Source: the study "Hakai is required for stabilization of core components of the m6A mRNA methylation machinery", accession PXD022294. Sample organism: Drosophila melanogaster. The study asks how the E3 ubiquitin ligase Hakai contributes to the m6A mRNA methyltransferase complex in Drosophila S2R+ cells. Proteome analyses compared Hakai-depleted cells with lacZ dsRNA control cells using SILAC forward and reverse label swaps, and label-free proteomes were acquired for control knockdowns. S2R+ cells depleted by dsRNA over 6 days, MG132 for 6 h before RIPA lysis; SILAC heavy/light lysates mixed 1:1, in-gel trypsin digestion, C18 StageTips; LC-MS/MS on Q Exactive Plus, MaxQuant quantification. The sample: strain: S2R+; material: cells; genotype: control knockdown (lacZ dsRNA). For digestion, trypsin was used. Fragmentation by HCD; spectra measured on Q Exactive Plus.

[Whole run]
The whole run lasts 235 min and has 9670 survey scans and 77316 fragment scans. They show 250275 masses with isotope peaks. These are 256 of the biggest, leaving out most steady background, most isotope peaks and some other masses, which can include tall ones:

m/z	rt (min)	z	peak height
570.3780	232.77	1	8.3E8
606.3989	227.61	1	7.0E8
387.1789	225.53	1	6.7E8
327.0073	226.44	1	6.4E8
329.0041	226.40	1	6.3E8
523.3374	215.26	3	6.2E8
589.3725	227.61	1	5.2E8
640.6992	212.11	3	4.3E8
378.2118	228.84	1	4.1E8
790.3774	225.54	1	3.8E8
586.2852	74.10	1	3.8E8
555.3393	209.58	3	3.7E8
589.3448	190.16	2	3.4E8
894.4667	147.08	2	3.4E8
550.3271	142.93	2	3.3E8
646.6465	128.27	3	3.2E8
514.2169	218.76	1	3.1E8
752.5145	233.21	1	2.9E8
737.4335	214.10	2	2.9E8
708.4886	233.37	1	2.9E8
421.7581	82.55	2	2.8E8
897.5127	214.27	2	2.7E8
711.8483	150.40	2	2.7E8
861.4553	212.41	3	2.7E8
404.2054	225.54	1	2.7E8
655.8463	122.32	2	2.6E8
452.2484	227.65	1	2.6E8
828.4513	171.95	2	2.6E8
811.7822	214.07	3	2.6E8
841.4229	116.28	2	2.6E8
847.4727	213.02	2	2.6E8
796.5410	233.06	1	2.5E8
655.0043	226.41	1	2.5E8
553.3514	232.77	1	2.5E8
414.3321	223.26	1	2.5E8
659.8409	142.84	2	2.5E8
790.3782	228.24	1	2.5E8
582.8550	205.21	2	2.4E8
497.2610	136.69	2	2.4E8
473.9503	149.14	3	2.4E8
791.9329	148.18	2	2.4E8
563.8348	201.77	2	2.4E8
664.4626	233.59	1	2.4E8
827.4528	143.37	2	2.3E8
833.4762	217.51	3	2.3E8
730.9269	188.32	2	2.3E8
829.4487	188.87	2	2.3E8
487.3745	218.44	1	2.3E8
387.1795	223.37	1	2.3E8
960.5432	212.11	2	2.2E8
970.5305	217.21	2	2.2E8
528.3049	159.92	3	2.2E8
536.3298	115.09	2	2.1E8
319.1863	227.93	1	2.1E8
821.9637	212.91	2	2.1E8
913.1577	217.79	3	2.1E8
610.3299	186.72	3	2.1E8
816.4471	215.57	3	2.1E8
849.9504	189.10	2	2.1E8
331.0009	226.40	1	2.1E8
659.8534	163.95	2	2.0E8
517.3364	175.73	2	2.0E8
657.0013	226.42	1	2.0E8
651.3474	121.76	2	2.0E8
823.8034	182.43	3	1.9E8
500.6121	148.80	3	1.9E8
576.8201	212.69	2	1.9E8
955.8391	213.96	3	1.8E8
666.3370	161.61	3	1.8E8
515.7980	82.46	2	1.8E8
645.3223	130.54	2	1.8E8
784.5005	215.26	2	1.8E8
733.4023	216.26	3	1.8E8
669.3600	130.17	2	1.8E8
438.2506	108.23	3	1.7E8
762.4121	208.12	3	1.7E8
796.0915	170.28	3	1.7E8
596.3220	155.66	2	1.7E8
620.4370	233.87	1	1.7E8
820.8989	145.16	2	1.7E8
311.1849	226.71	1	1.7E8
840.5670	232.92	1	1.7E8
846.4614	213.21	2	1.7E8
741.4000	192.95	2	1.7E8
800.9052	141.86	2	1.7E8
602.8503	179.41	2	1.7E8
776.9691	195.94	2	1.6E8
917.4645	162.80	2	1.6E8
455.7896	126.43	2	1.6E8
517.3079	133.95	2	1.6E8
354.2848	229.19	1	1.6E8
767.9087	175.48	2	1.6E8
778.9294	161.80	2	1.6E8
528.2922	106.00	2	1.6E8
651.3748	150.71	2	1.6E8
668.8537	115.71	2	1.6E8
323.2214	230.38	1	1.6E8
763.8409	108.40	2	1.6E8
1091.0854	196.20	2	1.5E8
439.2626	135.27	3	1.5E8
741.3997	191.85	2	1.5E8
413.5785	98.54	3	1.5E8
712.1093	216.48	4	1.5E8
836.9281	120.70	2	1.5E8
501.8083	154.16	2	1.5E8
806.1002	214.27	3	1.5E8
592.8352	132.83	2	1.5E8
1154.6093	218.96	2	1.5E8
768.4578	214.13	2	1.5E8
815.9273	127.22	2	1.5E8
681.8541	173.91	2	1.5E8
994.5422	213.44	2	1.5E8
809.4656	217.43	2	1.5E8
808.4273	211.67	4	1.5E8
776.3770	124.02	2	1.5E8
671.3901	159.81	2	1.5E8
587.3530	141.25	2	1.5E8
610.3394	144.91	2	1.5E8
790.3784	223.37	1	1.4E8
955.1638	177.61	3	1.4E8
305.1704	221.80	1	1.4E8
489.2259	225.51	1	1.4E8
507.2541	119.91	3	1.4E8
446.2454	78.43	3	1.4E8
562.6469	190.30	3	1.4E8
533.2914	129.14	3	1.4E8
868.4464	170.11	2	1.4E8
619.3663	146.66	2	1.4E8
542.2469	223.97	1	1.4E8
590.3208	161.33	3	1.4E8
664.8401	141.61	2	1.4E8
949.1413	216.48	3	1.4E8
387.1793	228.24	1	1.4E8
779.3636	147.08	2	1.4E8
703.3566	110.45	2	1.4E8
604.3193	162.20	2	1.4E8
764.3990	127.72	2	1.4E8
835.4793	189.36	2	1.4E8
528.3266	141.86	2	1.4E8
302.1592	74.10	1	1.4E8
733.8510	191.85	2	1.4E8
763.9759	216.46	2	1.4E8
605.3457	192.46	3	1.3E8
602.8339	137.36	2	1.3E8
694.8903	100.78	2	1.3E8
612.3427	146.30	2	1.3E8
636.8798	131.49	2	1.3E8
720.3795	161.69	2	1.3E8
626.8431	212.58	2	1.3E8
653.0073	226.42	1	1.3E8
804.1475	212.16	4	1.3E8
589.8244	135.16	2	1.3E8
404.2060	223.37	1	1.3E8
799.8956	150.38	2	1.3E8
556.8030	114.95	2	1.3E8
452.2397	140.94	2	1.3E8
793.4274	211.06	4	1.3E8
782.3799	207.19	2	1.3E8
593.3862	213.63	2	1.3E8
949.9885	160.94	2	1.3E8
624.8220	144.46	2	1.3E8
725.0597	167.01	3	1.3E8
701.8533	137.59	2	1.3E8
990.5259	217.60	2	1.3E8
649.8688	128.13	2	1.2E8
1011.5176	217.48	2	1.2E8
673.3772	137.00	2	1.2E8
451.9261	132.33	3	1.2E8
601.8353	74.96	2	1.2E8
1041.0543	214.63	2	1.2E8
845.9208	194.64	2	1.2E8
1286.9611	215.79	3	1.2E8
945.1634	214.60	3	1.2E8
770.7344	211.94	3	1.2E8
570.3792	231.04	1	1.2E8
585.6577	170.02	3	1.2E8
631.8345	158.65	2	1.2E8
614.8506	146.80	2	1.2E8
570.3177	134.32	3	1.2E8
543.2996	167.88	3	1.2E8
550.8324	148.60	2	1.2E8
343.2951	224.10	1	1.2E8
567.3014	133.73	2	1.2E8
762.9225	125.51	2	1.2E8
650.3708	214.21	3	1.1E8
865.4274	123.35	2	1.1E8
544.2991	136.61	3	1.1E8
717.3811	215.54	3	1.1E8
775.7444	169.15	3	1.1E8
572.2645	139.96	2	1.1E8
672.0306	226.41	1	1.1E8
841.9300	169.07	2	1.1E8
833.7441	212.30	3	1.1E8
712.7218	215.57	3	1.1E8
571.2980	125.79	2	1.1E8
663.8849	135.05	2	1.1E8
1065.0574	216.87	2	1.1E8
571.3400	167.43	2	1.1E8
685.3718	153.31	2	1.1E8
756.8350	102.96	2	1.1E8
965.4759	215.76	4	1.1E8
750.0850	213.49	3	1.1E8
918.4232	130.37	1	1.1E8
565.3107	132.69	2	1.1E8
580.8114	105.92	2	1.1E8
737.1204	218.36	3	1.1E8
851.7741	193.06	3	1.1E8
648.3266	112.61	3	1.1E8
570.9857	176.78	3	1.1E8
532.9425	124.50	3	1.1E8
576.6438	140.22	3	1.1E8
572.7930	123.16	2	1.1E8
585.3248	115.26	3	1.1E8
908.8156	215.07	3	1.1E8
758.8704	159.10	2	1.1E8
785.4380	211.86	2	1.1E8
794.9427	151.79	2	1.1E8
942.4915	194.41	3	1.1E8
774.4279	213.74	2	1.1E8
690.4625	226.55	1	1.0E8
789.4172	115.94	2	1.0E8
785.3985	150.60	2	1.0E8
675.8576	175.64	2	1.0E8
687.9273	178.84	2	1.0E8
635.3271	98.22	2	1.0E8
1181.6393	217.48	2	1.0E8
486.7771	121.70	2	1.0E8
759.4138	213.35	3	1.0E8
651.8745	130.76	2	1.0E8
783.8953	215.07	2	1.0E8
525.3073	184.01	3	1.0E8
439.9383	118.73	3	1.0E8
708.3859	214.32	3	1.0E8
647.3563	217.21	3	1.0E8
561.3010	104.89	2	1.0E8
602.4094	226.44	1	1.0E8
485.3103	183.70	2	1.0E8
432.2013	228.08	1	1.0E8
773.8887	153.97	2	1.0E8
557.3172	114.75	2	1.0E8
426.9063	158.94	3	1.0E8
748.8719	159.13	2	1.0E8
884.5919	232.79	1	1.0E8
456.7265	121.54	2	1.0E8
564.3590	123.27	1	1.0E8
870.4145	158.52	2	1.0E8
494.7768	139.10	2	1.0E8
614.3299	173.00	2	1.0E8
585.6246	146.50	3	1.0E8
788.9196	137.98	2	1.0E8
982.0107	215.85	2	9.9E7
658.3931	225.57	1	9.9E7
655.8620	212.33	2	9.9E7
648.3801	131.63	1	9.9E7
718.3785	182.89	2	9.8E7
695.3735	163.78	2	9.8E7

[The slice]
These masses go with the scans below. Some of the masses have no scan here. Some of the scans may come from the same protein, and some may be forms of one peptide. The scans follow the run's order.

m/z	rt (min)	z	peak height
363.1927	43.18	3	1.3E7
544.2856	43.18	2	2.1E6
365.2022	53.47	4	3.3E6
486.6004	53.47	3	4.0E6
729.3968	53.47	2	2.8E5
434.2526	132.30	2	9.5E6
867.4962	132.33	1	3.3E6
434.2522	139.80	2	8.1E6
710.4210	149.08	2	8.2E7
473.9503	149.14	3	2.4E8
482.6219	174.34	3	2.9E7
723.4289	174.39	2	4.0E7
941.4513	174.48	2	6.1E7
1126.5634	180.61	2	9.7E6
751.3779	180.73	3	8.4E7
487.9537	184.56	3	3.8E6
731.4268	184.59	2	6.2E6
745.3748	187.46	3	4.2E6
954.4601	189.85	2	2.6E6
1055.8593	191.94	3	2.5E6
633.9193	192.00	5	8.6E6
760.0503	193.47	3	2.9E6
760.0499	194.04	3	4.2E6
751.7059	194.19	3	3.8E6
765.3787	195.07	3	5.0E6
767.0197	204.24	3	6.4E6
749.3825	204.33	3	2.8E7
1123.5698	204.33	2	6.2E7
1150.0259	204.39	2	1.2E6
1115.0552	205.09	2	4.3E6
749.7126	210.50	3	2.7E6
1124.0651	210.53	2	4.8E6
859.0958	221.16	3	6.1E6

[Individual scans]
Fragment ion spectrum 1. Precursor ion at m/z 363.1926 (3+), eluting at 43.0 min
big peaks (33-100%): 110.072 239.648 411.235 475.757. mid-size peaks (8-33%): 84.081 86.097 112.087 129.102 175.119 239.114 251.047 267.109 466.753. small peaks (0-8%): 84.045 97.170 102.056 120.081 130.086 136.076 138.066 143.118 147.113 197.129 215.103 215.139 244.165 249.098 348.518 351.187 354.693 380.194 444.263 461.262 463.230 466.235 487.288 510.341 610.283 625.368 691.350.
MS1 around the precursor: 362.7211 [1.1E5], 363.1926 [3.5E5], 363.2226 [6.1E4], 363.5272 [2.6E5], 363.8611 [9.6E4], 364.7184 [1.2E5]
Peak annotations:
| m/z | ion |
|---|---|
| 84.045 | immonium E-H2O |
| 86.097 | immonium L/I |
| 102.056 | immonium E |
| 110.072 | immonium H |
| 112.087 | immonium R-NH3 |
| 120.081 | immonium F |
| 175.119 | y1 |
| 197.129 | int LT-H2O |
| 215.139 | int LT |
| 239.114 | a2 |
| 239.648 | y3(2+) |
| 249.098 | b2-H2O |
| 267.109 | b2 |
| 354.693 | y5(2+) |
| 380.194 | b3 |
| 411.235 | y6(2+) |
| 461.262 | y3-NH3 |
| 463.230 | b4-H2O |
| 466.753 | y7-H2O(2+) |
| 475.757 | y7(2+) |
| 610.283 | b5 |
| 691.350 | y5-NH3 |
First choice: HELTEFRR
Certainty: almost certain

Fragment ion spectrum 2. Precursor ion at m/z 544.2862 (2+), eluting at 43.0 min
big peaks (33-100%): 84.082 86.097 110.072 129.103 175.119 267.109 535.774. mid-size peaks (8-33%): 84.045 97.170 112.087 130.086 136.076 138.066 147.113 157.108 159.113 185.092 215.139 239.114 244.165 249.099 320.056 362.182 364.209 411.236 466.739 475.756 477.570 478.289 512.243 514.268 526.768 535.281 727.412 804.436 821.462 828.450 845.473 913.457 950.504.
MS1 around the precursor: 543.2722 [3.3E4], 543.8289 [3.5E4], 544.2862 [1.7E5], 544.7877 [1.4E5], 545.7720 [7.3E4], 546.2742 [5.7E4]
The same neutral mass as scan 1, at another charge and at about the same time. Shared peaks include that scan's b2, y1, y6(2+) and y7(2+).
Peak annotations:
| m/z | ion |
|---|---|
| 84.045 | immonium E-H2O |
| 86.097 | immonium L/I |
| 110.072 | immonium H |
| 112.087 | immonium R-NH3 |
| 157.108 | y1-H2O |
| 175.119 | y1 |
| 215.139 | int LT |
| 239.114 | a2 |
| 249.099 | b2-H2O |
| 267.109 | b2 |
| 362.182 | b3-H2O |
| 411.236 | y6(2+) |
| 475.756 | y7(2+) |
| 478.289 | y3 |
| 535.281 | parent-H2O(2+) |
| 535.774 | parent-NH3(2+) |
| 804.436 | y6-NH3 |
| 821.462 | y6 |
| 913.457 | b7 |
| 950.504 | y7 |
First choice: HELTEFRR
Certainty: almost certain

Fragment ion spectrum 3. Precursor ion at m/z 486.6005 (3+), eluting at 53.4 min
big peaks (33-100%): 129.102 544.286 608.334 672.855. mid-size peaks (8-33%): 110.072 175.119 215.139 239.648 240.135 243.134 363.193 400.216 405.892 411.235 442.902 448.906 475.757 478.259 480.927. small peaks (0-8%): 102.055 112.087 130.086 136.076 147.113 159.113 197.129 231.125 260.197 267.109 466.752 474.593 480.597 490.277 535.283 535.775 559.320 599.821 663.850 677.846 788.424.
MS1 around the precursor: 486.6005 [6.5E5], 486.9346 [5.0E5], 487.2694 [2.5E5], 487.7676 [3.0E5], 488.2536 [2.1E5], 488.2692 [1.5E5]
Against scan 2, the neutral mass is about 370.22 Da heavier. Shared peaks include scan 2's y1, y6(2+) and y7(2+).
Peak annotations:
| m/z | ion |
|---|---|
| 102.055 | immonium E |
| 110.072 | immonium H |
| 112.087 | immonium R-NH3 |
| 175.119 | y1 |
| 215.139 | a2 |
| 239.648 | y3(2+) |
| 243.134 | b2 |
| 267.109 | int HE |
| 363.193 | y8(3+) |
| 405.892 | y9(3+) |
| 411.235 | y6(2+) |
| 448.906 | y10(3+) |
| 466.752 | y7-H2O(2+) |
| 475.757 | y7(2+) |
| 480.597 | parent-H2O(3+) |
| 480.927 | parent-NH3(3+) |
| 490.277 | b4-H2O |
| 535.283 | y8-H2O(2+) |
| 535.775 | y8-NH3(2+) |
| 544.286 | y8(2+) |
| 599.821 | y9-NH3(2+) |
| 608.334 | y9(2+) |
| 663.850 | y10-H2O(2+) |
| 672.855 | y10(2+) |
First choice: LEKHELTEFRR
Certainty: almost certain

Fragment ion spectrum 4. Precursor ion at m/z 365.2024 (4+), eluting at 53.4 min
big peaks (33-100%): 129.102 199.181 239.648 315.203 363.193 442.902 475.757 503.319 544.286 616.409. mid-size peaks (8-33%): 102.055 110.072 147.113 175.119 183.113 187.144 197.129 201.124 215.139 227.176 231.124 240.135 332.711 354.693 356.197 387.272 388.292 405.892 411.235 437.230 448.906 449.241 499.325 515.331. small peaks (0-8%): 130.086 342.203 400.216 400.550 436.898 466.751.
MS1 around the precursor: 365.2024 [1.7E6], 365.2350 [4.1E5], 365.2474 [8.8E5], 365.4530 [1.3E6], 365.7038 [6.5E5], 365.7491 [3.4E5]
The same neutral mass as scan 3, at another charge and at about the same time. Shared peaks include that scan's y1, y3(2+), y6(2+), y7(2+), y8(2+), y8(3+), y9(3+) and y10(3+).
Peak annotations:
| m/z | ion |
|---|---|
| 102.055 | immonium E |
| 110.072 | immonium H |
| 175.119 | y1 |
| 215.139 | a2 |
| 239.648 | y3(2+) |
| 354.693 | y5(2+) |
| 363.193 | y8(3+) |
| 405.892 | y9(3+) |
| 411.235 | y6(2+) |
| 448.906 | y10(3+) |
| 449.241 | y10(3+) M+1 |
| 466.751 | y7-H2O(2+) |
| 475.757 | y7(2+) |
| 544.286 | y8(2+) |
First choice: LEKHELTEFRR
Certainty: almost certain

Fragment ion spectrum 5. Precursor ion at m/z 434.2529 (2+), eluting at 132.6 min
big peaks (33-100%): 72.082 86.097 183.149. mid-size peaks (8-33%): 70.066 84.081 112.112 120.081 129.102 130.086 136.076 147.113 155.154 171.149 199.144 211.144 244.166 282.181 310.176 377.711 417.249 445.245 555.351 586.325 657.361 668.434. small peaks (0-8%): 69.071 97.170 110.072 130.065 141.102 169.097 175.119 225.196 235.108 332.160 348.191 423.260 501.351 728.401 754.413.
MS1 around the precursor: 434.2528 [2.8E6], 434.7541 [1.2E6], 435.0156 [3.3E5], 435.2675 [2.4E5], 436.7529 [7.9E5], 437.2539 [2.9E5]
Peak annotations:
| m/z | ion |
|---|---|
| 84.081 | immonium K-NH3 |
| 86.097 | immonium L/I |
| 112.112 | a1 |
| 129.102 | y1-H2O |
| 130.086 | y1-NH3 |
| 136.076 | immonium Y |
| 147.113 | y1 |
| 183.149 | a2 |
| 211.144 | b2 |
| 235.108 | int AY |
| 282.181 | b3 |
| 310.176 | y2 |
| 348.191 | int AYL |
| 417.249 | a4 |
| 423.260 | y3 |
| 445.245 | b4 |
| 586.325 | y4 |
| 657.361 | y5 |
| 728.401 | y6 |
First choice: (+26.02)-IAAYLYK
Certainty: highly likely

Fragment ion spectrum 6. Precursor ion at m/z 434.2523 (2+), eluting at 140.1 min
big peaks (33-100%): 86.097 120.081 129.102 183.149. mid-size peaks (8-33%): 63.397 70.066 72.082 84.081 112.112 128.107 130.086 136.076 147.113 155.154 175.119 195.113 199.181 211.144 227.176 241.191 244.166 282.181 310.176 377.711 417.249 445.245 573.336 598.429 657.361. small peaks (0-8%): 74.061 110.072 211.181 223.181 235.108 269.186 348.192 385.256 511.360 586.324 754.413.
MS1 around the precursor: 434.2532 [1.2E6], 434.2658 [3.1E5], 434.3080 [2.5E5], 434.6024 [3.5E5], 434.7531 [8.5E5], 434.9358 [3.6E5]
Peak annotations: nothing assigned
First choice: unidentified

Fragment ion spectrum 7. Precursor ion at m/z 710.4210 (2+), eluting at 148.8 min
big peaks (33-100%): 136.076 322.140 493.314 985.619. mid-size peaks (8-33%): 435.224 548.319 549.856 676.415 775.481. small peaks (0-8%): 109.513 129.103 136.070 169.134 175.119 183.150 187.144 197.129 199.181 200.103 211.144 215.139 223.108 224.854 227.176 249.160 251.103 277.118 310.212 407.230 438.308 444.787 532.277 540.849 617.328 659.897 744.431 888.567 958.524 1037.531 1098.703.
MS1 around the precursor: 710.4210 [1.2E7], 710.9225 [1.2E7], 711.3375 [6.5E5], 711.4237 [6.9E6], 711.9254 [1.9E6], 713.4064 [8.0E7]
Peak annotations:
| m/z | ion |
|---|---|
| 136.076 | immonium Y |
| 175.119 | y1 |
| 183.150 | int LP-CO |
| 211.144 | int LP |
| 310.212 | int PLV |
| 322.140 | b3 |
| 407.230 | a4 |
| 435.224 | b4 |
| 438.308 | int PLVK |
| 444.787 | y7(2+) |
| 493.314 | y8(2+) |
| 532.277 | b5 |
| 548.319 | y4 |
| 549.856 | y9(2+) |
| 659.897 | y11(2+) |
| 676.415 | y5 |
| 744.431 | b7 |
| 775.481 | y6 |
| 888.567 | y7 |
| 985.619 | y8 |
| 1098.703 | y9 |
First choice: TGYLPLVKPYLR
Certainty: almost certain

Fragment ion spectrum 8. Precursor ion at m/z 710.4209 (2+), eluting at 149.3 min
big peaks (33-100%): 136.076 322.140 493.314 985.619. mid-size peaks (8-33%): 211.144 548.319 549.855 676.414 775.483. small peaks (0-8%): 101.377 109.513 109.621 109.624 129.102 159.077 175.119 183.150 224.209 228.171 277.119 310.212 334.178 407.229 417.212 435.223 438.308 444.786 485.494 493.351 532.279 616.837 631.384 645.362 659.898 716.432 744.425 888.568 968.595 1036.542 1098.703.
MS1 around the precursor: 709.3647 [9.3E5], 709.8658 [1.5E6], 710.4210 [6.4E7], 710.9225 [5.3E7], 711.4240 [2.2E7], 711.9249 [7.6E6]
Same precursor as scan 7 and at about the same time. Shared peaks include scan 7's y6, y7, y7(2+), y8, y8(2+), y9, y9(2+) and y11(2+).
Peak annotations:
| m/z | ion |
|---|---|
| 136.076 | immonium Y |
| 159.077 | b2 |
| 175.119 | y1 |
| 183.150 | int LP-CO |
| 211.144 | int LP |
| 228.171 | int VK |
| 310.212 | int PLV |
| 322.140 | b3 |
| 334.178 | int GYL |
| 407.229 | a4 |
| 417.212 | b4-H2O |
| 435.223 | b4 |
| 438.308 | int PLVK |
| 444.786 | y7(2+) |
| 493.314 | y8(2+) |
| 532.279 | b5 |
| 548.319 | y4 |
| 549.855 | y9(2+) |
| 631.384 | y10(2+) |
| 645.362 | b6 |
| 659.898 | y11(2+) |
| 676.414 | y5 |
| 716.432 | a7 |
| 744.425 | b7 |
| 775.483 | y6 |
| 888.568 | y7 |
| 968.595 | y8-NH3 |
| 985.619 | y8 |
| 1098.703 | y9 |
First choice: TGYLPLVKPYLR
Certainty: almost certain

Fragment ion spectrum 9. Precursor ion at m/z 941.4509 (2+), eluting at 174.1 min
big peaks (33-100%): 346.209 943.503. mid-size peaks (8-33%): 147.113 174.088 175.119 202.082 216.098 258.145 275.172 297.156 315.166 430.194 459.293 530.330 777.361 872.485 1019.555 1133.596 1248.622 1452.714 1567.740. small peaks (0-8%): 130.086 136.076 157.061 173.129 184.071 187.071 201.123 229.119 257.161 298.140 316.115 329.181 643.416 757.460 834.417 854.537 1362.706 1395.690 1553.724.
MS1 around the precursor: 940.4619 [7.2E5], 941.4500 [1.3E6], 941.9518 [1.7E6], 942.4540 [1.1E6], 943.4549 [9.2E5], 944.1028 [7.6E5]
Peak annotations:
| m/z | ion |
|---|---|
| 130.086 | y1-NH3 |
| 147.113 | y1 |
| 173.129 | int SI-CO |
| 174.088 | a2 |
| 184.071 | b2-H2O |
| 201.123 | int SI |
| 202.082 | b2 |
| 229.119 | int ID |
| 257.161 | y2-H2O |
| 258.145 | y2-NH3 |
| 275.172 | y2 |
| 297.156 | b3-H2O |
| 298.140 | b3-NH3 |
| 315.166 | b3 |
| 329.181 | y3-NH3 |
| 346.209 | y3 |
| 430.194 | b4 |
| 459.293 | y4 |
| 530.330 | y5 |
| 643.416 | y6 |
| 757.460 | y7 |
| 872.485 | y8 |
| 1019.555 | y9 |
| 1133.596 | y10 |
| 1248.622 | y11 |
| 1395.690 | y12 |
| 1452.714 | y13 |
| 1567.740 | y14 |
First choice: NSIDGFDNFDNIALAQK
Certainty: almost certain

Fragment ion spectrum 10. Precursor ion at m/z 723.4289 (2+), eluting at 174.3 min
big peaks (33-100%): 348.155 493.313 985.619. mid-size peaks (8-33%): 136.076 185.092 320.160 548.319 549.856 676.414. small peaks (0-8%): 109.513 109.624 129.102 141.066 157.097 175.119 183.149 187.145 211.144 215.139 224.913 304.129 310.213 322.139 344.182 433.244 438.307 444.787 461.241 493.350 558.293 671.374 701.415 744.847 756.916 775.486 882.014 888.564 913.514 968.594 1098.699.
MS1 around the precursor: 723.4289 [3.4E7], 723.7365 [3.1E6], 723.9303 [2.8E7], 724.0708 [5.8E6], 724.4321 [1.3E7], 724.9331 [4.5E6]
Compared with scan 7, the neutral mass is about 26.02 Da heavier. The peaks in common include that scan's y5, y6, y7, y7(2+), y8, y8(2+), y9 and y9(2+). Moved by the same mass: scan 7's b3 to 348.155, b4 to 461.241, b5 to 558.293.
Peak annotations:
| m/z | ion |
|---|---|
| 136.076 | immonium Y |
| 157.097 | a2 |
| 175.119 | y1 |
| 183.149 | int LP-CO |
| 185.092 | b2 |
| 211.144 | int LP |
| 310.213 | int PLV |
| 320.160 | a3 |
| 348.155 | b3 |
| 433.244 | a4 |
| 438.307 | int PLVK |
| 444.787 | y7(2+) |
| 461.241 | b4 |
| 493.313 | y8(2+) |
| 548.319 | y4 |
| 549.856 | y9(2+) |
| 558.293 | b5 |
| 671.374 | b6 |
| 676.414 | y5 |
| 775.486 | y6 |
| 888.564 | y7 |
| 968.594 | y8-NH3 |
| 985.619 | y8 |
| 1098.699 | y9 |
First choice: (+26.02)-TGYLPLVKPYLR
Certainty: highly likely

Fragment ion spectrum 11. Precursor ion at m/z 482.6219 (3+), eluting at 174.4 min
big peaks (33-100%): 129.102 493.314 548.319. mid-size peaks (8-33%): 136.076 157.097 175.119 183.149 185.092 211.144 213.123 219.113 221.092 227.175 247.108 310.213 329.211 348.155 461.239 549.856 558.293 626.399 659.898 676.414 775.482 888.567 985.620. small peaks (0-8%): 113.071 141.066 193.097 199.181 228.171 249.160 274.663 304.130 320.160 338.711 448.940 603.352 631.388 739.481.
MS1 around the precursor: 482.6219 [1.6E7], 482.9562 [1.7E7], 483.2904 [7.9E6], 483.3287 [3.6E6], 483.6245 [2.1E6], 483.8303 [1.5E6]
The same neutral mass as scan 10, in a different charge state and at about the same time. Shared peaks include that scan's y1, y4, y5, y6, y7, y8, y8(2+) and y9(2+).
Peak annotations:
| m/z | ion |
|---|---|
| 136.076 | immonium Y |
| 157.097 | a2 |
| 175.119 | y1 |
| 183.149 | int LP-CO |
| 185.092 | b2 |
| 193.097 | int GY-CO |
| 211.144 | int LP |
| 221.092 | int GY |
| 228.171 | int VK |
| 274.663 | y4(2+) |
| 310.213 | int PLV |
| 320.160 | a3 |
| 338.711 | y5(2+) |
| 348.155 | b3 |
| 461.239 | b4 |
| 493.314 | y8(2+) |
| 548.319 | y4 |
| 549.856 | y9(2+) |
| 558.293 | b5 |
| 631.388 | y10(2+) |
| 659.898 | y11(2+) |
| 676.414 | y5 |
| 775.482 | y6 |
| 888.567 | y7 |
| 985.620 | y8 |
First choice: (+26.02)-TGYLPLVKPYLR
Certainty: more likely than not

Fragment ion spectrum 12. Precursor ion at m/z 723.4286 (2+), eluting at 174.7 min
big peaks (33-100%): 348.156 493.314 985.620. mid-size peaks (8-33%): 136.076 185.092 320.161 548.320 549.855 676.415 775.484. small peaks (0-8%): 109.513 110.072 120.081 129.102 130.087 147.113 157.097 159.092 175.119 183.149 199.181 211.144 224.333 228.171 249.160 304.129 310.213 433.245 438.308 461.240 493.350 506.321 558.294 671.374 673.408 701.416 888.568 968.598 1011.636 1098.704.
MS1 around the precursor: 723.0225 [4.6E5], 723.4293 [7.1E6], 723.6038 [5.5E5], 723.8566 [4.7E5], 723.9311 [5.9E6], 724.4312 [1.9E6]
The same precursor as scan 10 and at about the same time. Recurring here: that scan's y4, y5, y6, y7, y8, y8(2+), y9 and y9(2+).
Peak annotations:
| m/z | ion |
|---|---|
| 136.076 | immonium Y |
| 157.097 | a2 |
| 175.119 | y1 |
| 183.149 | int LP-CO |
| 185.092 | b2 |
| 211.144 | int LP |
| 228.171 | int VK |
| 310.213 | int PLV |
| 320.161 | a3 |
| 348.156 | b3 |
| 433.245 | a4 |
| 438.308 | int PLVK |
| 461.240 | b4 |
| 493.314 | y8(2+) |
| 548.320 | y4 |
| 549.855 | y9(2+) |
| 558.294 | b5 |
| 671.374 | b6 |
| 676.415 | y5 |
| 775.484 | y6 |
| 888.568 | y7 |
| 968.598 | y8-NH3 |
| 985.620 | y8 |
| 1098.704 | y9 |
First choice: (+26.02)-TGYLPLVKPYLR
Certainty: highly likely

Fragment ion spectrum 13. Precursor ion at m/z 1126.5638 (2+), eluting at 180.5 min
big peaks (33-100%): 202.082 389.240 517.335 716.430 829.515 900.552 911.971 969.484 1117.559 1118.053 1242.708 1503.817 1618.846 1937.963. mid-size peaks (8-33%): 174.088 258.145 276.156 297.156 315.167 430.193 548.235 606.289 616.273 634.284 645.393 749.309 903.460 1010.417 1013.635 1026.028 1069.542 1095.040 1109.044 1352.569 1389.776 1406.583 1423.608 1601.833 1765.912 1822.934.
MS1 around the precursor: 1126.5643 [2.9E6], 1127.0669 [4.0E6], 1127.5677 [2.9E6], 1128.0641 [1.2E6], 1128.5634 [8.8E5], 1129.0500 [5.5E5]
Compared with scan 9, the neutral mass is about 370.23 Da heavier. The peaks in common include scan 9's b2, b3 and b4. Moved by the same mass: that scan's y1 to 517.335 (y4 here), y2 to 645.393 (y5 here), y3 to 716.430 (y6 here), y4 to 829.515 (y7 here), y5 to 900.552 (y8 here).
Peak annotations:
| m/z | ion |
|---|---|
| 174.088 | a2 |
| 202.082 | b2 |
| 258.145 | y2-H2O |
| 276.156 | y2 |
| 297.156 | b3-H2O |
| 315.167 | b3 |
| 389.240 | y3 |
| 430.193 | b4 |
| 517.335 | y4 |
| 606.289 | a6 |
| 616.273 | b6-H2O |
| 634.284 | b6 |
| 645.393 | y5 |
| 716.430 | y6 |
| 749.309 | b7 |
| 829.515 | y7 |
| 900.552 | y8 |
| 903.460 | y16-NH3(2+) |
| 911.971 | y16(2+) |
| 969.484 | y17(2+) |
| 1010.417 | b9 |
| 1013.635 | y9 |
| 1026.028 | y18(2+) |
| 1069.542 | y19(2+) |
| 1117.559 | parent-H2O(2+) |
| 1118.053 | parent-NH3(2+) |
| 1242.708 | y11 |
| 1352.569 | b12 |
| 1389.776 | y12 |
| 1406.583 | b13-NH3 |
| 1423.608 | b13 |
| 1503.817 | y13 |
| 1618.846 | y14 |
| 1765.912 | y15 |
| 1822.934 | y16 |
| 1937.963 | y17 |
First choice: NSIDGFDNFDNIALAQKLEK
Certainty: almost certain

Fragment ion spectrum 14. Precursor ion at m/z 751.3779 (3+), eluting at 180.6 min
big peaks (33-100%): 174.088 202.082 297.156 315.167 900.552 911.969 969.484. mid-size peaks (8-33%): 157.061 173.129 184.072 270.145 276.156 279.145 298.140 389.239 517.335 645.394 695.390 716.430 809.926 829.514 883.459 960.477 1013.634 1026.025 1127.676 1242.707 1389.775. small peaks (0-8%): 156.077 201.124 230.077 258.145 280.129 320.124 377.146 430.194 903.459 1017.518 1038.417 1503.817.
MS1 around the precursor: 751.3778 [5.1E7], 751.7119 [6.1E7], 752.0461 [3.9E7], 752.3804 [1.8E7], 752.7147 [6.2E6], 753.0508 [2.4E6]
The same neutral mass as scan 13, in a different charge state and at about the same time. The peaks in common include scan 13's y8, y9, y11, y12, y13, y16(2+), y17(2+) and y18(2+).
Peak annotations:
| m/z | ion |
|---|---|
| 173.129 | int SI-CO |
| 174.088 | a2 |
| 184.072 | b2-H2O |
| 201.124 | int SI |
| 202.082 | b2 |
| 230.077 | int DN |
| 258.145 | y2-H2O |
| 276.156 | y2 |
| 297.156 | b3-H2O |
| 298.140 | b3-NH3 |
| 315.167 | b3 |
| 320.124 | int DGF |
| 377.146 | int FDN |
| 389.239 | y3 |
| 430.194 | b4 |
| 517.335 | y4 |
| 645.394 | y5 |
| 695.390 | y12(2+) |
| 716.430 | y6 |
| 809.926 | y14(2+) |
| 829.514 | y7 |
| 883.459 | y15(2+) |
| 900.552 | y8 |
| 903.459 | y16-NH3(2+) |
| 911.969 | y16(2+) |
| 960.477 | y17-H2O(2+) |
| 969.484 | y17(2+) |
| 1013.634 | y9 |
| 1017.518 | y18-NH3(2+) |
| 1026.025 | y18(2+) |
| 1127.676 | y10 |
| 1242.707 | y11 |
| 1389.775 | y12 |
| 1503.817 | y13 |
First choice: NSIDGFDNFDNIALAQKLEK
Certainty: almost certain

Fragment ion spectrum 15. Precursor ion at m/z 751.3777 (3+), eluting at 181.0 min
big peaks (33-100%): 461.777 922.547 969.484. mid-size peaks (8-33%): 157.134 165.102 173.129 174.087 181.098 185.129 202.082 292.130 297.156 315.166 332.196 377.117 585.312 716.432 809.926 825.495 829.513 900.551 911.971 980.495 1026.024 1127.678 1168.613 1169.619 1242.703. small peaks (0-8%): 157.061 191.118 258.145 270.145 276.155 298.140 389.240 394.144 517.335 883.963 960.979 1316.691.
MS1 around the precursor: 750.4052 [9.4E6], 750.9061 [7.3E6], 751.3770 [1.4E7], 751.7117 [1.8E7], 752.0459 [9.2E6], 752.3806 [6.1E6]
The same precursor as scan 14 and at about the same time. Shared peaks include scan 14's y7, y8, y10, y11, y14(2+), y16(2+), y17(2+) and y18(2+).
Peak annotations:
| m/z | ion |
|---|---|
| 157.134 | int IA-CO |
| 174.087 | a2 |
| 185.129 | int IA |
| 202.082 | b2 |
| 258.145 | y2-H2O |
| 276.155 | y2 |
| 297.156 | b3-H2O |
| 298.140 | b3-NH3 |
| 315.166 | b3 |
| 389.240 | y3 |
| 517.335 | y4 |
| 716.432 | y6 |
| 809.926 | y14(2+) |
| 829.513 | y7 |
| 900.551 | y8 |
| 911.971 | y16(2+) |
| 960.979 | y17-NH3(2+) |
| 969.484 | y17(2+) |
| 1026.024 | y18(2+) |
| 1127.678 | y10 |
| 1242.703 | y11 |
First choice: NSIDGFDNFDNIALAQKLEK
Certainty: almost certain

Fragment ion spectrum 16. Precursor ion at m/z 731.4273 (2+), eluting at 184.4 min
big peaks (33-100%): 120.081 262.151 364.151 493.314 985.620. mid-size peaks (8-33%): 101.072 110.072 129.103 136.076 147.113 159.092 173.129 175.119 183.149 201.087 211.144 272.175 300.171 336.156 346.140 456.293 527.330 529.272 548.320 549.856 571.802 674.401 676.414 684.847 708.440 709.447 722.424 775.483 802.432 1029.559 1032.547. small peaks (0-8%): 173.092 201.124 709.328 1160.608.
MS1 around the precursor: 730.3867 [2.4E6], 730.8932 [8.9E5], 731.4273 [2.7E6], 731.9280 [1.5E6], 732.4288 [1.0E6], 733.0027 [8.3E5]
Against scan 7, this peptide measures about 42.01 Da heavier. The peaks in common include scan 7's y1, y4, y5, y6, y8, y8(2+) and y9(2+). Moved by the same mass: that scan's b3 to 364.151.
Peak annotations:
| m/z | ion |
|---|---|
| 136.076 | immonium Y |
| 173.092 | a2 |
| 175.119 | y1 |
| 183.149 | int LP-CO |
| 201.087 | b2 |
| 211.144 | int LP |
| 336.156 | a3 |
| 346.140 | b3-H2O |
| 364.151 | b3 |
| 493.314 | y8(2+) |
| 548.320 | y4 |
| 549.856 | y9(2+) |
| 676.414 | y5 |
| 722.424 | parent-H2O(2+) |
| 775.483 | y6 |
| 985.620 | y8 |
First choice: (+42.01)-TGYLPLVKPYLR
Certainty: more likely than not

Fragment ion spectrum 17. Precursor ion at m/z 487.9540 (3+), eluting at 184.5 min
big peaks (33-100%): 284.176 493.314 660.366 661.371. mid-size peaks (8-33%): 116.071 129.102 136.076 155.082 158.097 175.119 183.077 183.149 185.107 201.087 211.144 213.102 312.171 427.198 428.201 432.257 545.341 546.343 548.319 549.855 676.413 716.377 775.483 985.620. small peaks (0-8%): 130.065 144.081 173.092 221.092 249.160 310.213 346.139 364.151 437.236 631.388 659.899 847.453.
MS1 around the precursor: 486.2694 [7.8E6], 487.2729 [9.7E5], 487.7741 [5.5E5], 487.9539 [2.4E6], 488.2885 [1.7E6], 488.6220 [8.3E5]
Against scan 7, this peptide measures about 42.01 Da heavier. Shared peaks include scan 7's y1, y4, y5, y6, y8, y8(2+), y9(2+) and y11(2+). Shifted by that mass: scan 7's b3 to 364.151.
Peak annotations:
| m/z | ion |
|---|---|
| 116.071 | a1 |
| 136.076 | immonium Y |
| 173.092 | a2 |
| 175.119 | y1 |
| 183.077 | b2-H2O |
| 201.087 | b2 |
| 310.213 | int PLV |
| 346.139 | b3-H2O |
| 364.151 | b3 |
| 493.314 | y8(2+) |
| 548.319 | y4 |
| 549.855 | y9(2+) |
| 631.388 | y10(2+) |
| 659.899 | y11(2+) |
| 676.413 | y5 |
| 775.483 | y6 |
| 985.620 | y8 |
First choice: (+42.01)-TGYLPLVKPYLR
Certainty: more likely than not

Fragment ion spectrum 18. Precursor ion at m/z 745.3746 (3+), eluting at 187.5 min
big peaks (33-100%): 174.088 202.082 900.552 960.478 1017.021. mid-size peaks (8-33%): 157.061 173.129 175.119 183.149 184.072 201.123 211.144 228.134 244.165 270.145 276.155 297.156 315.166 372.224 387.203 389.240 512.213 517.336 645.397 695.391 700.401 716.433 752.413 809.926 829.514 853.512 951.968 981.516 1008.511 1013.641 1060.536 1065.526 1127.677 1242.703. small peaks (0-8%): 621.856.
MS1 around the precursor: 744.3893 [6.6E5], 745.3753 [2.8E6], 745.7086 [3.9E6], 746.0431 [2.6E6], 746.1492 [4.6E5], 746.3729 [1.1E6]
Against scan 15, the neutral mass is about 18.01 Da lighter. Recurring here: that scan's y3, y4, y6, y7, y8, y10, y11 and y14(2+). Shifted by that mass, divided by the ion's charge: scan 15's y17(2+) to 960.478, y18(2+) to 1017.021.
Peak annotations:
| m/z | ion |
|---|---|
| 173.129 | int SI-CO |
| 174.088 | a2 |
| 184.072 | b2-H2O |
| 201.123 | int SI |
| 202.082 | b2 |
| 228.134 | int NI |
| 276.155 | y2 |
| 297.156 | b3-H2O |
| 315.166 | b3 |
| 389.240 | y3 |
| 517.336 | y4 |
| 621.856 | y11(2+) |
| 645.397 | y5 |
| 695.391 | y12(2+) |
| 716.433 | y6 |
| 752.413 | y13(2+) |
| 809.926 | y14(2+) |
| 829.514 | y7 |
| 900.552 | y8 |
| 951.968 | y17-NH3(2+) |
| 960.478 | y17(2+) |
| 1008.511 | y18-NH3(2+) |
| 1013.641 | y9 |
| 1017.021 | y18(2+) |
| 1060.536 | y19(2+) |
| 1127.677 | y10 |
| 1242.703 | y11 |
First choice: NSID(-18.01)GFDNFDNIALAQKLEK
Certainty: more likely than not
Alternative assignments: NSIDGFD(-18.01)NFDNIALAQKLEK (less likely)

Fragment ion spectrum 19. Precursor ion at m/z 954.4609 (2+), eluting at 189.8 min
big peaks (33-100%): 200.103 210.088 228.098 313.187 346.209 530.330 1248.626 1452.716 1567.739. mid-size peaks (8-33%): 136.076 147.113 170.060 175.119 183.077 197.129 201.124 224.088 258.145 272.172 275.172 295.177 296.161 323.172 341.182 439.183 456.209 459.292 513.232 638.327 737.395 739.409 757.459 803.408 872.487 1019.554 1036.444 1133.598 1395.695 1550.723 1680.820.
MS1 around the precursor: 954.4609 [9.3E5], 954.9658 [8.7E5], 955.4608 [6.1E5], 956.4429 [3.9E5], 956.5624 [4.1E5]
Relative to scan 9, this peptide measures about 26.02 Da heavier. The peaks in common include scan 9's y7, y8, y9, y10, y11, y12, y13 and y14. Moved by the same mass: scan 9's b2 to 228.098, b3 to 341.182, b4 to 456.209.
Peak annotations:
| m/z | ion |
|---|---|
| 147.113 | y1 |
| 200.103 | a2 |
| 201.124 | int SI |
| 210.088 | b2-H2O |
| 228.098 | b2 |
| 258.145 | y2-NH3 |
| 275.172 | y2 |
| 313.187 | a3 |
| 323.172 | b3-H2O |
| 341.182 | b3 |
| 346.209 | y3 |
| 439.183 | b4-NH3 |
| 456.209 | b4 |
| 459.292 | y4 |
| 513.232 | b5 |
| 530.330 | y5 |
| 757.459 | y7 |
| 872.487 | y8 |
| 1019.554 | y9 |
| 1036.444 | b9 |
| 1133.598 | y10 |
| 1248.626 | y11 |
| 1395.695 | y12 |
| 1452.716 | y13 |
| 1550.723 | y14-NH3 |
| 1567.739 | y14 |
| 1680.820 | y15 |
First choice: (+26.02)-NSIDGFDNFDNIALAQK
Certainty: more likely than not

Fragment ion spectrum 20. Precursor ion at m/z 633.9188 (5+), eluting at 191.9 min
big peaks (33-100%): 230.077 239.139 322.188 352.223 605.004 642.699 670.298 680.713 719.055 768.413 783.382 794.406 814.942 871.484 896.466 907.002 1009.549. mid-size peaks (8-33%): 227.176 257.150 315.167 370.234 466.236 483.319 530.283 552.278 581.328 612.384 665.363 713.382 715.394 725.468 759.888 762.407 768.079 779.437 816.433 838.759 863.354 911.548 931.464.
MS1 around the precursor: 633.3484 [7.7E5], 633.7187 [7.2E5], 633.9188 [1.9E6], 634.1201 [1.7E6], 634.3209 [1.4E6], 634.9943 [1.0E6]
Peak annotations:
| m/z | ion |
|---|---|
| 230.077 | int DN |
| 315.167 | b3 |
| 322.188 | y2 |
| 466.236 | y7(2+) |
| 530.283 | y8(2+) |
| 552.278 | y4 |
| 581.328 | y14(3+) |
| 605.004 | y15(3+) |
| 642.699 | y16(3+) |
| 665.363 | y5 |
| 680.713 | y17(3+) |
| 715.394 | y11(2+) |
| 719.055 | y18(3+) |
| 768.079 | y19(3+) |
| 768.413 | y19(3+) M+1 |
| 794.406 | y6 |
| 814.942 | y13(2+) |
| 863.354 | b8 |
| 871.484 | y14(2+) |
| 907.002 | y15(2+) |
| 931.464 | y7 |
First choice: NSIDGFDNFDNIALAQKLEKHELTEFR at M+1
Certainty: highly likely

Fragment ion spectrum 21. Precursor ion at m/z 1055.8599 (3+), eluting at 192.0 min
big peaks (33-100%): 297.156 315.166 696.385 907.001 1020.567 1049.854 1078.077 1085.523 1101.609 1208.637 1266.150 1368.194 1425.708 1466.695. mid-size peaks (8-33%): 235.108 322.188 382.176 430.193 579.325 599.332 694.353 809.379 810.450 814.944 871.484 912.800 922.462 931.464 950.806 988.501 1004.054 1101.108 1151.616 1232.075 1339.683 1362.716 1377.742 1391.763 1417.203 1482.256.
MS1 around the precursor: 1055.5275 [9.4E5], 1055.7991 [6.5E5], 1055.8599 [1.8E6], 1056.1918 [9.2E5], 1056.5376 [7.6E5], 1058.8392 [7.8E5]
Peak annotations:
| m/z | ion |
|---|---|
| 297.156 | b3-H2O |
| 315.166 | b3 |
| 322.188 | y2 |
| 430.193 | b4 |
| 814.944 | y13(2+) |
| 871.484 | y14(2+) |
| 907.001 | y15(2+) |
| 931.464 | y7 |
| 950.806 | y24(3+) |
| 988.501 | y25(3+) |
| 1020.567 | y17(2+) |
| 1049.854 | parent-NH3(3+) |
| 1078.077 | y18(2+) |
| 1151.616 | y19(2+) |
| 1208.637 | y20(2+) |
| 1266.150 | y21(2+) |
| 1339.683 | y22(2+) |
| 1368.194 | y23(2+) |
| 1417.203 | y24-NH3(2+) |
| 1425.708 | y24(2+) |
| 1482.256 | y25(2+) |
First choice: NSIDGFDNFDNIALAQKLEKHELTEFR at M+1
Certainty: almost certain

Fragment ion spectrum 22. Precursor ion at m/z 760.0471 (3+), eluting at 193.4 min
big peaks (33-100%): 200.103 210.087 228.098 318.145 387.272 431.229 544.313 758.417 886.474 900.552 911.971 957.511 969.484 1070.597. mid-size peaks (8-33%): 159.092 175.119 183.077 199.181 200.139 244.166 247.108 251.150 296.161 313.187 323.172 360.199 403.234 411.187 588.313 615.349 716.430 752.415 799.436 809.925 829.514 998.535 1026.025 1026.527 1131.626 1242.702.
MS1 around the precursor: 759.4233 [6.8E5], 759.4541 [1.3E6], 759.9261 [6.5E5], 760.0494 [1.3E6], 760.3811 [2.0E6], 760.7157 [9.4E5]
Peak annotations:
| m/z | ion |
|---|---|
| 200.103 | a2 |
| 210.087 | b2-H2O |
| 228.098 | b2 |
| 313.187 | a3 |
| 323.172 | b3-H2O |
| 716.430 | y6 |
| 752.415 | y13(2+) |
| 809.925 | y14(2+) |
| 829.514 | y7 |
| 900.552 | y8 |
| 911.971 | y16(2+) |
| 969.484 | y17(2+) |
| 1026.025 | y18(2+) |
| 1026.527 | y18(2+) M+1 |
| 1242.702 | y11 |
First choice: (+26.02)-NSIDGFDNFDNIALAQKLEK
Certainty: less likely

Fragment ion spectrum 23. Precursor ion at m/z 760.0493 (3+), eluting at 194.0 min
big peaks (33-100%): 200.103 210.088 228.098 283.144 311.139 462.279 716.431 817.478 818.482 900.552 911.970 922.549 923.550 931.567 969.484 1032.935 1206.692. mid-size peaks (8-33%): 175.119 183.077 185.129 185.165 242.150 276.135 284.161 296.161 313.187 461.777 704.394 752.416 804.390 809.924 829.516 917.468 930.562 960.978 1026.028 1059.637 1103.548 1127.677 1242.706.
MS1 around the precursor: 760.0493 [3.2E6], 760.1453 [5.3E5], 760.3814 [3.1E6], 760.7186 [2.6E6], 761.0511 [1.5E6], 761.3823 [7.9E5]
Compared with scan 13, this peptide measures about 26.01 Da heavier. The peaks in common include scan 13's y6, y7, y8, y11, y16(2+), y17(2+) and y18(2+). Shifted by that mass: scan 13's b2 to 228.098.
Peak annotations:
| m/z | ion |
|---|---|
| 185.129 | int IA |
| 200.103 | a2 |
| 210.088 | b2-H2O |
| 228.098 | b2 |
| 313.187 | a3 |
| 716.431 | y6 |
| 752.416 | y13(2+) |
| 809.924 | y14(2+) |
| 829.516 | y7 |
| 900.552 | y8 |
| 911.970 | y16(2+) |
| 960.978 | y17-NH3(2+) |
| 969.484 | y17(2+) |
| 1026.028 | y18(2+) |
| 1127.677 | y10 |
| 1242.706 | y11 |
First choice: (+26.02)-NSIDGFDNFDNIALAQKLEK
Certainty: more likely than not

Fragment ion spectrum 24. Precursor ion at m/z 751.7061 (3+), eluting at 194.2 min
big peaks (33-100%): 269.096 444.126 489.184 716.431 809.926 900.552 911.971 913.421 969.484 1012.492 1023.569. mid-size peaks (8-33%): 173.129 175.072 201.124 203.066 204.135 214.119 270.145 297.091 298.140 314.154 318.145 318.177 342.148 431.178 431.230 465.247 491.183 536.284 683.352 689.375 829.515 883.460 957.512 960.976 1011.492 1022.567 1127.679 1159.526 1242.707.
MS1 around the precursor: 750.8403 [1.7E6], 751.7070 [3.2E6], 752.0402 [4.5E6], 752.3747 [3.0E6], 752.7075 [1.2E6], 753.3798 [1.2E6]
Compared with scan 13, the neutral mass is about 0.98 Da heavier. The peaks in common include scan 13's y6, y7, y8, y11, y16(2+) and y17(2+). Shifted by that mass: scan 13's b2 to 203.066, b4 to 431.178.
Peak annotations:
| m/z | ion |
|---|---|
| 173.129 | int SI-CO |
| 175.072 | a2 |
| 201.124 | int SI |
| 203.066 | b2 |
| 298.140 | b3-H2O |
| 431.178 | b4 |
| 716.431 | y6 |
| 809.926 | y14(2+) |
| 829.515 | y7 |
| 883.460 | y15(2+) |
| 900.552 | y8 |
| 911.971 | y16(2+) |
| 960.976 | y17-NH3(2+) |
| 969.484 | y17(2+) |
| 1127.679 | y10 |
| 1242.707 | y11 |
First choice: N(+0.98)SIDGFDNFDNIALAQKLEK
Certainty: highly likely

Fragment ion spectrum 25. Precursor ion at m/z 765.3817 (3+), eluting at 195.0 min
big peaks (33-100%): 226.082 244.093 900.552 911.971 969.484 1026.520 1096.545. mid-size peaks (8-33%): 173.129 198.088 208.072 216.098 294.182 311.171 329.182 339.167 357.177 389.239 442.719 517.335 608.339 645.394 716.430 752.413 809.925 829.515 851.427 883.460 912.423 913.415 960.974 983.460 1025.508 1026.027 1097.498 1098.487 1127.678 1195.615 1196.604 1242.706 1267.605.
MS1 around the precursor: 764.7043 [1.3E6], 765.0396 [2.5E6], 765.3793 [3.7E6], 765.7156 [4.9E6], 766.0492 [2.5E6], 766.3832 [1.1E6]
Against scan 13, this peptide measures about 42.01 Da heavier. The peaks in common include that scan's y5, y6, y7, y8, y11, y16(2+), y17(2+) and y18(2+). Shifted by that mass: that scan's b2 to 244.093, b3 to 357.177.
Peak annotations:
| m/z | ion |
|---|---|
| 216.098 | a2 |
| 226.082 | b2-H2O |
| 244.093 | b2 |
| 329.182 | a3 |
| 339.167 | b3-H2O |
| 357.177 | b3 |
| 389.239 | y3 |
| 517.335 | y4 |
| 645.394 | y5 |
| 716.430 | y6 |
| 752.413 | y13(2+) |
| 809.925 | y14(2+) |
| 829.515 | y7 |
| 883.460 | y15(2+) |
| 900.552 | y8 |
| 911.971 | y16(2+) |
| 960.974 | y17-NH3(2+) |
| 969.484 | y17(2+) |
| 1026.027 | y18(2+) |
| 1026.520 | y18(2+) M+1 |
| 1127.678 | y10 |
| 1242.706 | y11 |
First choice: (+42.01)-NSIDGFDNFDNIALAQKLEK
Certainty: highly likely

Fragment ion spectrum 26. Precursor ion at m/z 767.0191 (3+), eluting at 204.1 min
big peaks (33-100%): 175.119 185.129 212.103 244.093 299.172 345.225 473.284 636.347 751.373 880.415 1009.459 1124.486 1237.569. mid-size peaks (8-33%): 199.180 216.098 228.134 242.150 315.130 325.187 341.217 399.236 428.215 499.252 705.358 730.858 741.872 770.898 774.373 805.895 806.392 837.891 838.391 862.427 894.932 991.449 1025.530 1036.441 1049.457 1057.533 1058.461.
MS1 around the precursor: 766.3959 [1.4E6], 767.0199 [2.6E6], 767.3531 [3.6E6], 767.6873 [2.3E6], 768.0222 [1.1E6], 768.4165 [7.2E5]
Peak annotations: nothing assigned
First choice: no confident match

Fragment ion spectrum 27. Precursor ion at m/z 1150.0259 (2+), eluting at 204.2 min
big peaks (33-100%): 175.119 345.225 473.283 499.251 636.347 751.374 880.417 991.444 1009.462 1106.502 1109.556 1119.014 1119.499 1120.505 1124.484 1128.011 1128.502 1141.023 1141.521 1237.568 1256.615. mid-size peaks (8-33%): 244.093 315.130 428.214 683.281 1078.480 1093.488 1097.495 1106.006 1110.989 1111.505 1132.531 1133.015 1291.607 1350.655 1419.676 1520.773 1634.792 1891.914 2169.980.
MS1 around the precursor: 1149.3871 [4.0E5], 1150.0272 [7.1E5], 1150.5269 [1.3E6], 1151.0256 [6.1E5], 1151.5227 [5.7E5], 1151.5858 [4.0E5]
Peak annotations: nothing assigned
First choice: no confident match

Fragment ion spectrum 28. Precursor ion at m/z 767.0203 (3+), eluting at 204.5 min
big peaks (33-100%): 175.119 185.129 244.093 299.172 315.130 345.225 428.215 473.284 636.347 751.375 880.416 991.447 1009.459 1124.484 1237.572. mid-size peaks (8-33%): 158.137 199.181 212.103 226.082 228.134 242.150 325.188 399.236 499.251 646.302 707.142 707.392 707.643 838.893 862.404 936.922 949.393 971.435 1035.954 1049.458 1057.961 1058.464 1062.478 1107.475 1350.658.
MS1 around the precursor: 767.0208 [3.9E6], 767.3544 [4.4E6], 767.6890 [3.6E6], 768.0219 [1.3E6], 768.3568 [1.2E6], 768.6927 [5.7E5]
Peak annotations: nothing assigned
First choice: unknown

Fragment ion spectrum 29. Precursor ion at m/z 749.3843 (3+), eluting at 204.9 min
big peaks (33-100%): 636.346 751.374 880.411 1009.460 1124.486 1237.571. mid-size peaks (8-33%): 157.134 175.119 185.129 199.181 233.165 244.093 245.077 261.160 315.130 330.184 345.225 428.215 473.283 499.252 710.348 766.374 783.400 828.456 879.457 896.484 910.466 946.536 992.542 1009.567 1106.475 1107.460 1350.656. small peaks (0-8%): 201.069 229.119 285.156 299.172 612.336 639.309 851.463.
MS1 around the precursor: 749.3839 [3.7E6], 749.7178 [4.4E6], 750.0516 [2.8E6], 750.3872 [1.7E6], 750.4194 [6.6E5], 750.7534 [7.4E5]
Peak annotations:
| m/z | ion |
|---|---|
| 157.134 | a2 |
| 175.119 | y1 |
| 185.129 | b2 |
| 229.119 | int ID |
| 244.093 | int NE |
| 245.077 | int DE |
| 285.156 | int LNG |
| 299.172 | b3 |
| 315.130 | int NEA |
| 345.225 | y3 |
| 428.215 | b4 |
| 473.283 | y4 |
| 499.252 | b5 |
| 612.336 | b6 |
| 636.346 | y5 |
| 751.374 | y6 |
| 766.374 | b8-NH3 |
| 783.400 | b8 |
| 879.457 | b9-NH3 |
| 880.411 | y7 |
| 896.484 | b9 |
| 992.542 | b10-NH3 |
| 1009.460 | y8 |
| 1009.567 | b10 |
| 1106.475 | y9-H2O |
| 1107.460 | y9-NH3 |
| 1124.486 | y9 |
| 1237.571 | y10 |
| 1350.656 | y11 |
First choice: AINEALNGLLIDEEDYQGLR
Certainty: almost certain

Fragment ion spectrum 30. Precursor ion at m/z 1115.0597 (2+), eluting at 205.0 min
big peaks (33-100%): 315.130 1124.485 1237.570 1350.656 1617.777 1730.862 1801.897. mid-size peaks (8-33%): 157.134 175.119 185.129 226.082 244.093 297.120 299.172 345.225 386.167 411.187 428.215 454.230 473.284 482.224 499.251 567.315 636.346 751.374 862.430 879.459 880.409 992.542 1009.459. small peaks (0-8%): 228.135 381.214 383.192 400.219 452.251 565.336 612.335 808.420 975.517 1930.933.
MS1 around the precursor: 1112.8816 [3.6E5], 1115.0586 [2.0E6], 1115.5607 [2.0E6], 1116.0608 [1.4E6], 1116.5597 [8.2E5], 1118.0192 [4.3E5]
Relative to scan 29, this peptide measures about 17.03 Da lighter. The peaks in common include that scan's y4, y5, y6, y7, y8, y9, y10 and y11. Shifted by that mass: that scan's b9 to 879.459, b10 to 992.542.
Peak annotations:
| m/z | ion |
|---|---|
| 157.134 | a2 |
| 175.119 | y1 |
| 185.129 | b2 |
| 226.082 | int NE-H2O |
| 228.135 | int IN |
| 244.093 | int NE |
| 297.120 | int NEA-H2O |
| 299.172 | b3 |
| 315.130 | int NEA |
| 345.225 | y3 |
| 381.214 | int LN(-17.03)GL |
| 400.219 | a4 |
| 411.187 | b4-NH3 |
| 428.215 | b4 |
| 473.284 | y4 |
| 482.224 | b5-NH3 |
| 499.251 | b5 |
| 612.335 | b6 |
| 636.346 | y5 |
| 751.374 | y6 |
| 862.430 | b9-NH3 |
| 879.459 | b9 |
| 880.409 | y7 |
| 975.517 | b10-NH3 |
| 992.542 | b10 |
| 1009.459 | y8 |
| 1124.485 | y9 |
| 1237.570 | y10 |
| 1350.656 | y11 |
| 1617.777 | y14 |
| 1730.862 | y15 |
| 1801.897 | y16 |
| 1930.933 | y17 |
First choice: AINEALN(-17.03)GLLIDEEDYQGLR
Certainty: more likely than not

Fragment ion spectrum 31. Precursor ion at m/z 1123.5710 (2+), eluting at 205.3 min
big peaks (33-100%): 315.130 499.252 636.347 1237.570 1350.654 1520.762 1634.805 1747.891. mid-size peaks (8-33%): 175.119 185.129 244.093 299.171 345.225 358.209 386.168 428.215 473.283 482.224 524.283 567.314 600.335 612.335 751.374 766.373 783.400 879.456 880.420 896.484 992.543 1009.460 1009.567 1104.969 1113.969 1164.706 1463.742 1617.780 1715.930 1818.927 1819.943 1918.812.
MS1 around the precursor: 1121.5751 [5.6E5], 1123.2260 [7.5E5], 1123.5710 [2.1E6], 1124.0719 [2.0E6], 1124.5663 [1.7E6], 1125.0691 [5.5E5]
Same neutral mass as scan 29, at another charge and at about the same time. Recurring here: scan 29's y3, y4, y5, y6, y7, y8, y10 and y11.
Peak annotations:
| m/z | ion |
|---|---|
| 175.119 | y1 |
| 185.129 | b2 |
| 244.093 | int NE |
| 299.171 | b3 |
| 315.130 | int NEA |
| 345.225 | y3 |
| 428.215 | b4 |
| 473.283 | y4 |
| 482.224 | b5-NH3 |
| 499.252 | b5 |
| 612.335 | b6 |
| 636.347 | y5 |
| 751.374 | y6 |
| 766.373 | b8-NH3 |
| 783.400 | b8 |
| 879.456 | b9-NH3 |
| 880.420 | y7 |
| 896.484 | b9 |
| 992.543 | b10-NH3 |
| 1009.460 | y8 |
| 1009.567 | b10 |
| 1237.570 | y10 |
| 1350.654 | y11 |
| 1463.742 | y12 |
| 1520.762 | y13 |
| 1617.780 | y14-NH3 |
| 1634.805 | y14 |
| 1747.891 | y15 |
| 1818.927 | y16 |
| 1819.943 | y16 M+1 |
First choice: AINEALNGLLIDEEDYQGLR
Certainty: almost certain

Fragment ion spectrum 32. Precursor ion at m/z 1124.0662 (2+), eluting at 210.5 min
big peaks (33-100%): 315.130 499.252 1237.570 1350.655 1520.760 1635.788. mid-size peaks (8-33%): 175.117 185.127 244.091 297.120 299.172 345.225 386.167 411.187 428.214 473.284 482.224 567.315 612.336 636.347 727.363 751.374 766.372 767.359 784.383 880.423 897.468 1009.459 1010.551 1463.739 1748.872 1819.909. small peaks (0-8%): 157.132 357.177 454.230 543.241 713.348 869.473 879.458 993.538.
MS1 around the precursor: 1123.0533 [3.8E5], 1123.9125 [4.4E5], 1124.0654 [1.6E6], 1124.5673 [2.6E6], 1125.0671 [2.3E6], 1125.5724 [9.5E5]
Against scan 29, this peptide measures about 0.99 Da heavier. Recurring here: that scan's y3, y4, y5, y6, y7, y8, y10 and y11. Moved by the same mass: that scan's b8 to 784.383, b9 to 897.468, b10 to 1010.551.
Peak annotations:
| m/z | ion |
|---|---|
| 157.132 | a2 |
| 175.117 | y1 |
| 185.127 | b2 |
| 244.091 | int NE |
| 297.120 | int NEA-H2O |
| 299.172 | b3 |
| 315.130 | int NEA |
| 345.225 | y3 |
| 357.177 | int INE |
| 411.187 | b4-NH3 |
| 428.214 | b4 |
| 473.284 | y4 |
| 482.224 | b5-NH3 |
| 499.252 | b5 |
| 612.336 | b6 |
| 636.347 | y5 |
| 727.363 | b7 |
| 751.374 | y6 |
| 766.372 | b8-H2O |
| 767.359 | b8-NH3 |
| 784.383 | b8 |
| 869.473 | a9 |
| 879.458 | b9-H2O |
| 880.423 | y7 |
| 897.468 | b9 |
| 1009.459 | y8 |
| 1010.551 | b10 |
| 1237.570 | y10 |
| 1350.655 | y11 |
| 1463.739 | y12 |
| 1520.760 | y13 |
| 1635.788 | y14 |
| 1748.872 | y15 |
| 1819.909 | y16 |
First choice: AINEALN(+0.98)GLLIDEEDYQGLR
Certainty: highly likely

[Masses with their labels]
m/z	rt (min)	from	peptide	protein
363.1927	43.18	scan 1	HELTEFRR	Chc
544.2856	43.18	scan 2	HELTEFRR	Chc
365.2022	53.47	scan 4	LEKHELTEFRR	Chc
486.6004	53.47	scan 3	LEKHELTEFRR	Chc
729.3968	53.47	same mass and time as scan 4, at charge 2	LEKHELTEFRR	Chc
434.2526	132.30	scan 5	(+26.02)-IAAYLYK	Chc
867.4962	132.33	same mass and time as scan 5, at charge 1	(+26.02)-IAAYLYK	Chc
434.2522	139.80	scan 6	unassigned	-
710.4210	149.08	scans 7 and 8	TGYLPLVKPYLR	Chc
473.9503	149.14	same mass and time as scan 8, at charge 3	TGYLPLVKPYLR	Chc
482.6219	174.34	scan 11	(+26.02)-TGYLPLVKPYLR (uncertain)	Chc, if the peptide is right
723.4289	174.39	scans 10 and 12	(+26.02)-TGYLPLVKPYLR	Chc
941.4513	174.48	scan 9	NSIDGFDNFDNIALAQK	Chc
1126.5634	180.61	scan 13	NSIDGFDNFDNIALAQKLEK	Chc
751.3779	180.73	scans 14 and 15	NSIDGFDNFDNIALAQKLEK	Chc
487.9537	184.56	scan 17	(+42.01)-TGYLPLVKPYLR (uncertain)	Chc, if the peptide is right
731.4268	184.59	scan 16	(+42.01)-TGYLPLVKPYLR (uncertain)	Chc, if the peptide is right
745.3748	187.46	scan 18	NSID(-18.01)GFDNFDNIALAQKLEK (site uncertain)	Chc
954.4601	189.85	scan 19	(+26.02)-NSIDGFDNFDNIALAQK (uncertain)	Chc, if the peptide is right
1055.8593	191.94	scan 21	NSIDGFDNFDNIALAQKLEKHELTEFR at M+1	Chc
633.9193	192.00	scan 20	NSIDGFDNFDNIALAQKLEKHELTEFR at M+1	Chc
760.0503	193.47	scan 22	(+26.02)-NSIDGFDNFDNIALAQKLEK (only a guess)	Chc, if the peptide is right
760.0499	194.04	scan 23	(+26.02)-NSIDGFDNFDNIALAQKLEK (uncertain)	Chc, if the peptide is right
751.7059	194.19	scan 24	N(+0.98)SIDGFDNFDNIALAQKLEK	Chc
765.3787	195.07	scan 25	(+42.01)-NSIDGFDNFDNIALAQKLEK	Chc
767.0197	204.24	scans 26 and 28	unassigned	-
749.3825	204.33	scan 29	AINEALNGLLIDEEDYQGLR	Chc
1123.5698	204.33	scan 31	AINEALNGLLIDEEDYQGLR	Chc
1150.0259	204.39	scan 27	unassigned	-
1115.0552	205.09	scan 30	AINEALN(-17.03)GLLIDEEDYQGLR (uncertain)	Chc, if the peptide is right
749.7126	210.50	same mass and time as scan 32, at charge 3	AINEALN(+0.98)GLLIDEEDYQGLR	Chc
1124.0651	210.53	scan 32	AINEALN(+0.98)GLLIDEEDYQGLR	Chc
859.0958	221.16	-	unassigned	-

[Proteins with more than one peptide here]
- Scans 1, 2, 3, 4, 5, 7, 8, 9, 10, 12, 13, 14, 15, 18, 20, 21, 24, 25, 29, 31 and 32: 8 peptides of Clathrin heavy chain (Chc, P29742). These scans cover residues 1443-1454 and 1463-1517 of its 1678 residues. Scans 11, 16, 17, 19, 22, 23 and 30 may belong here too.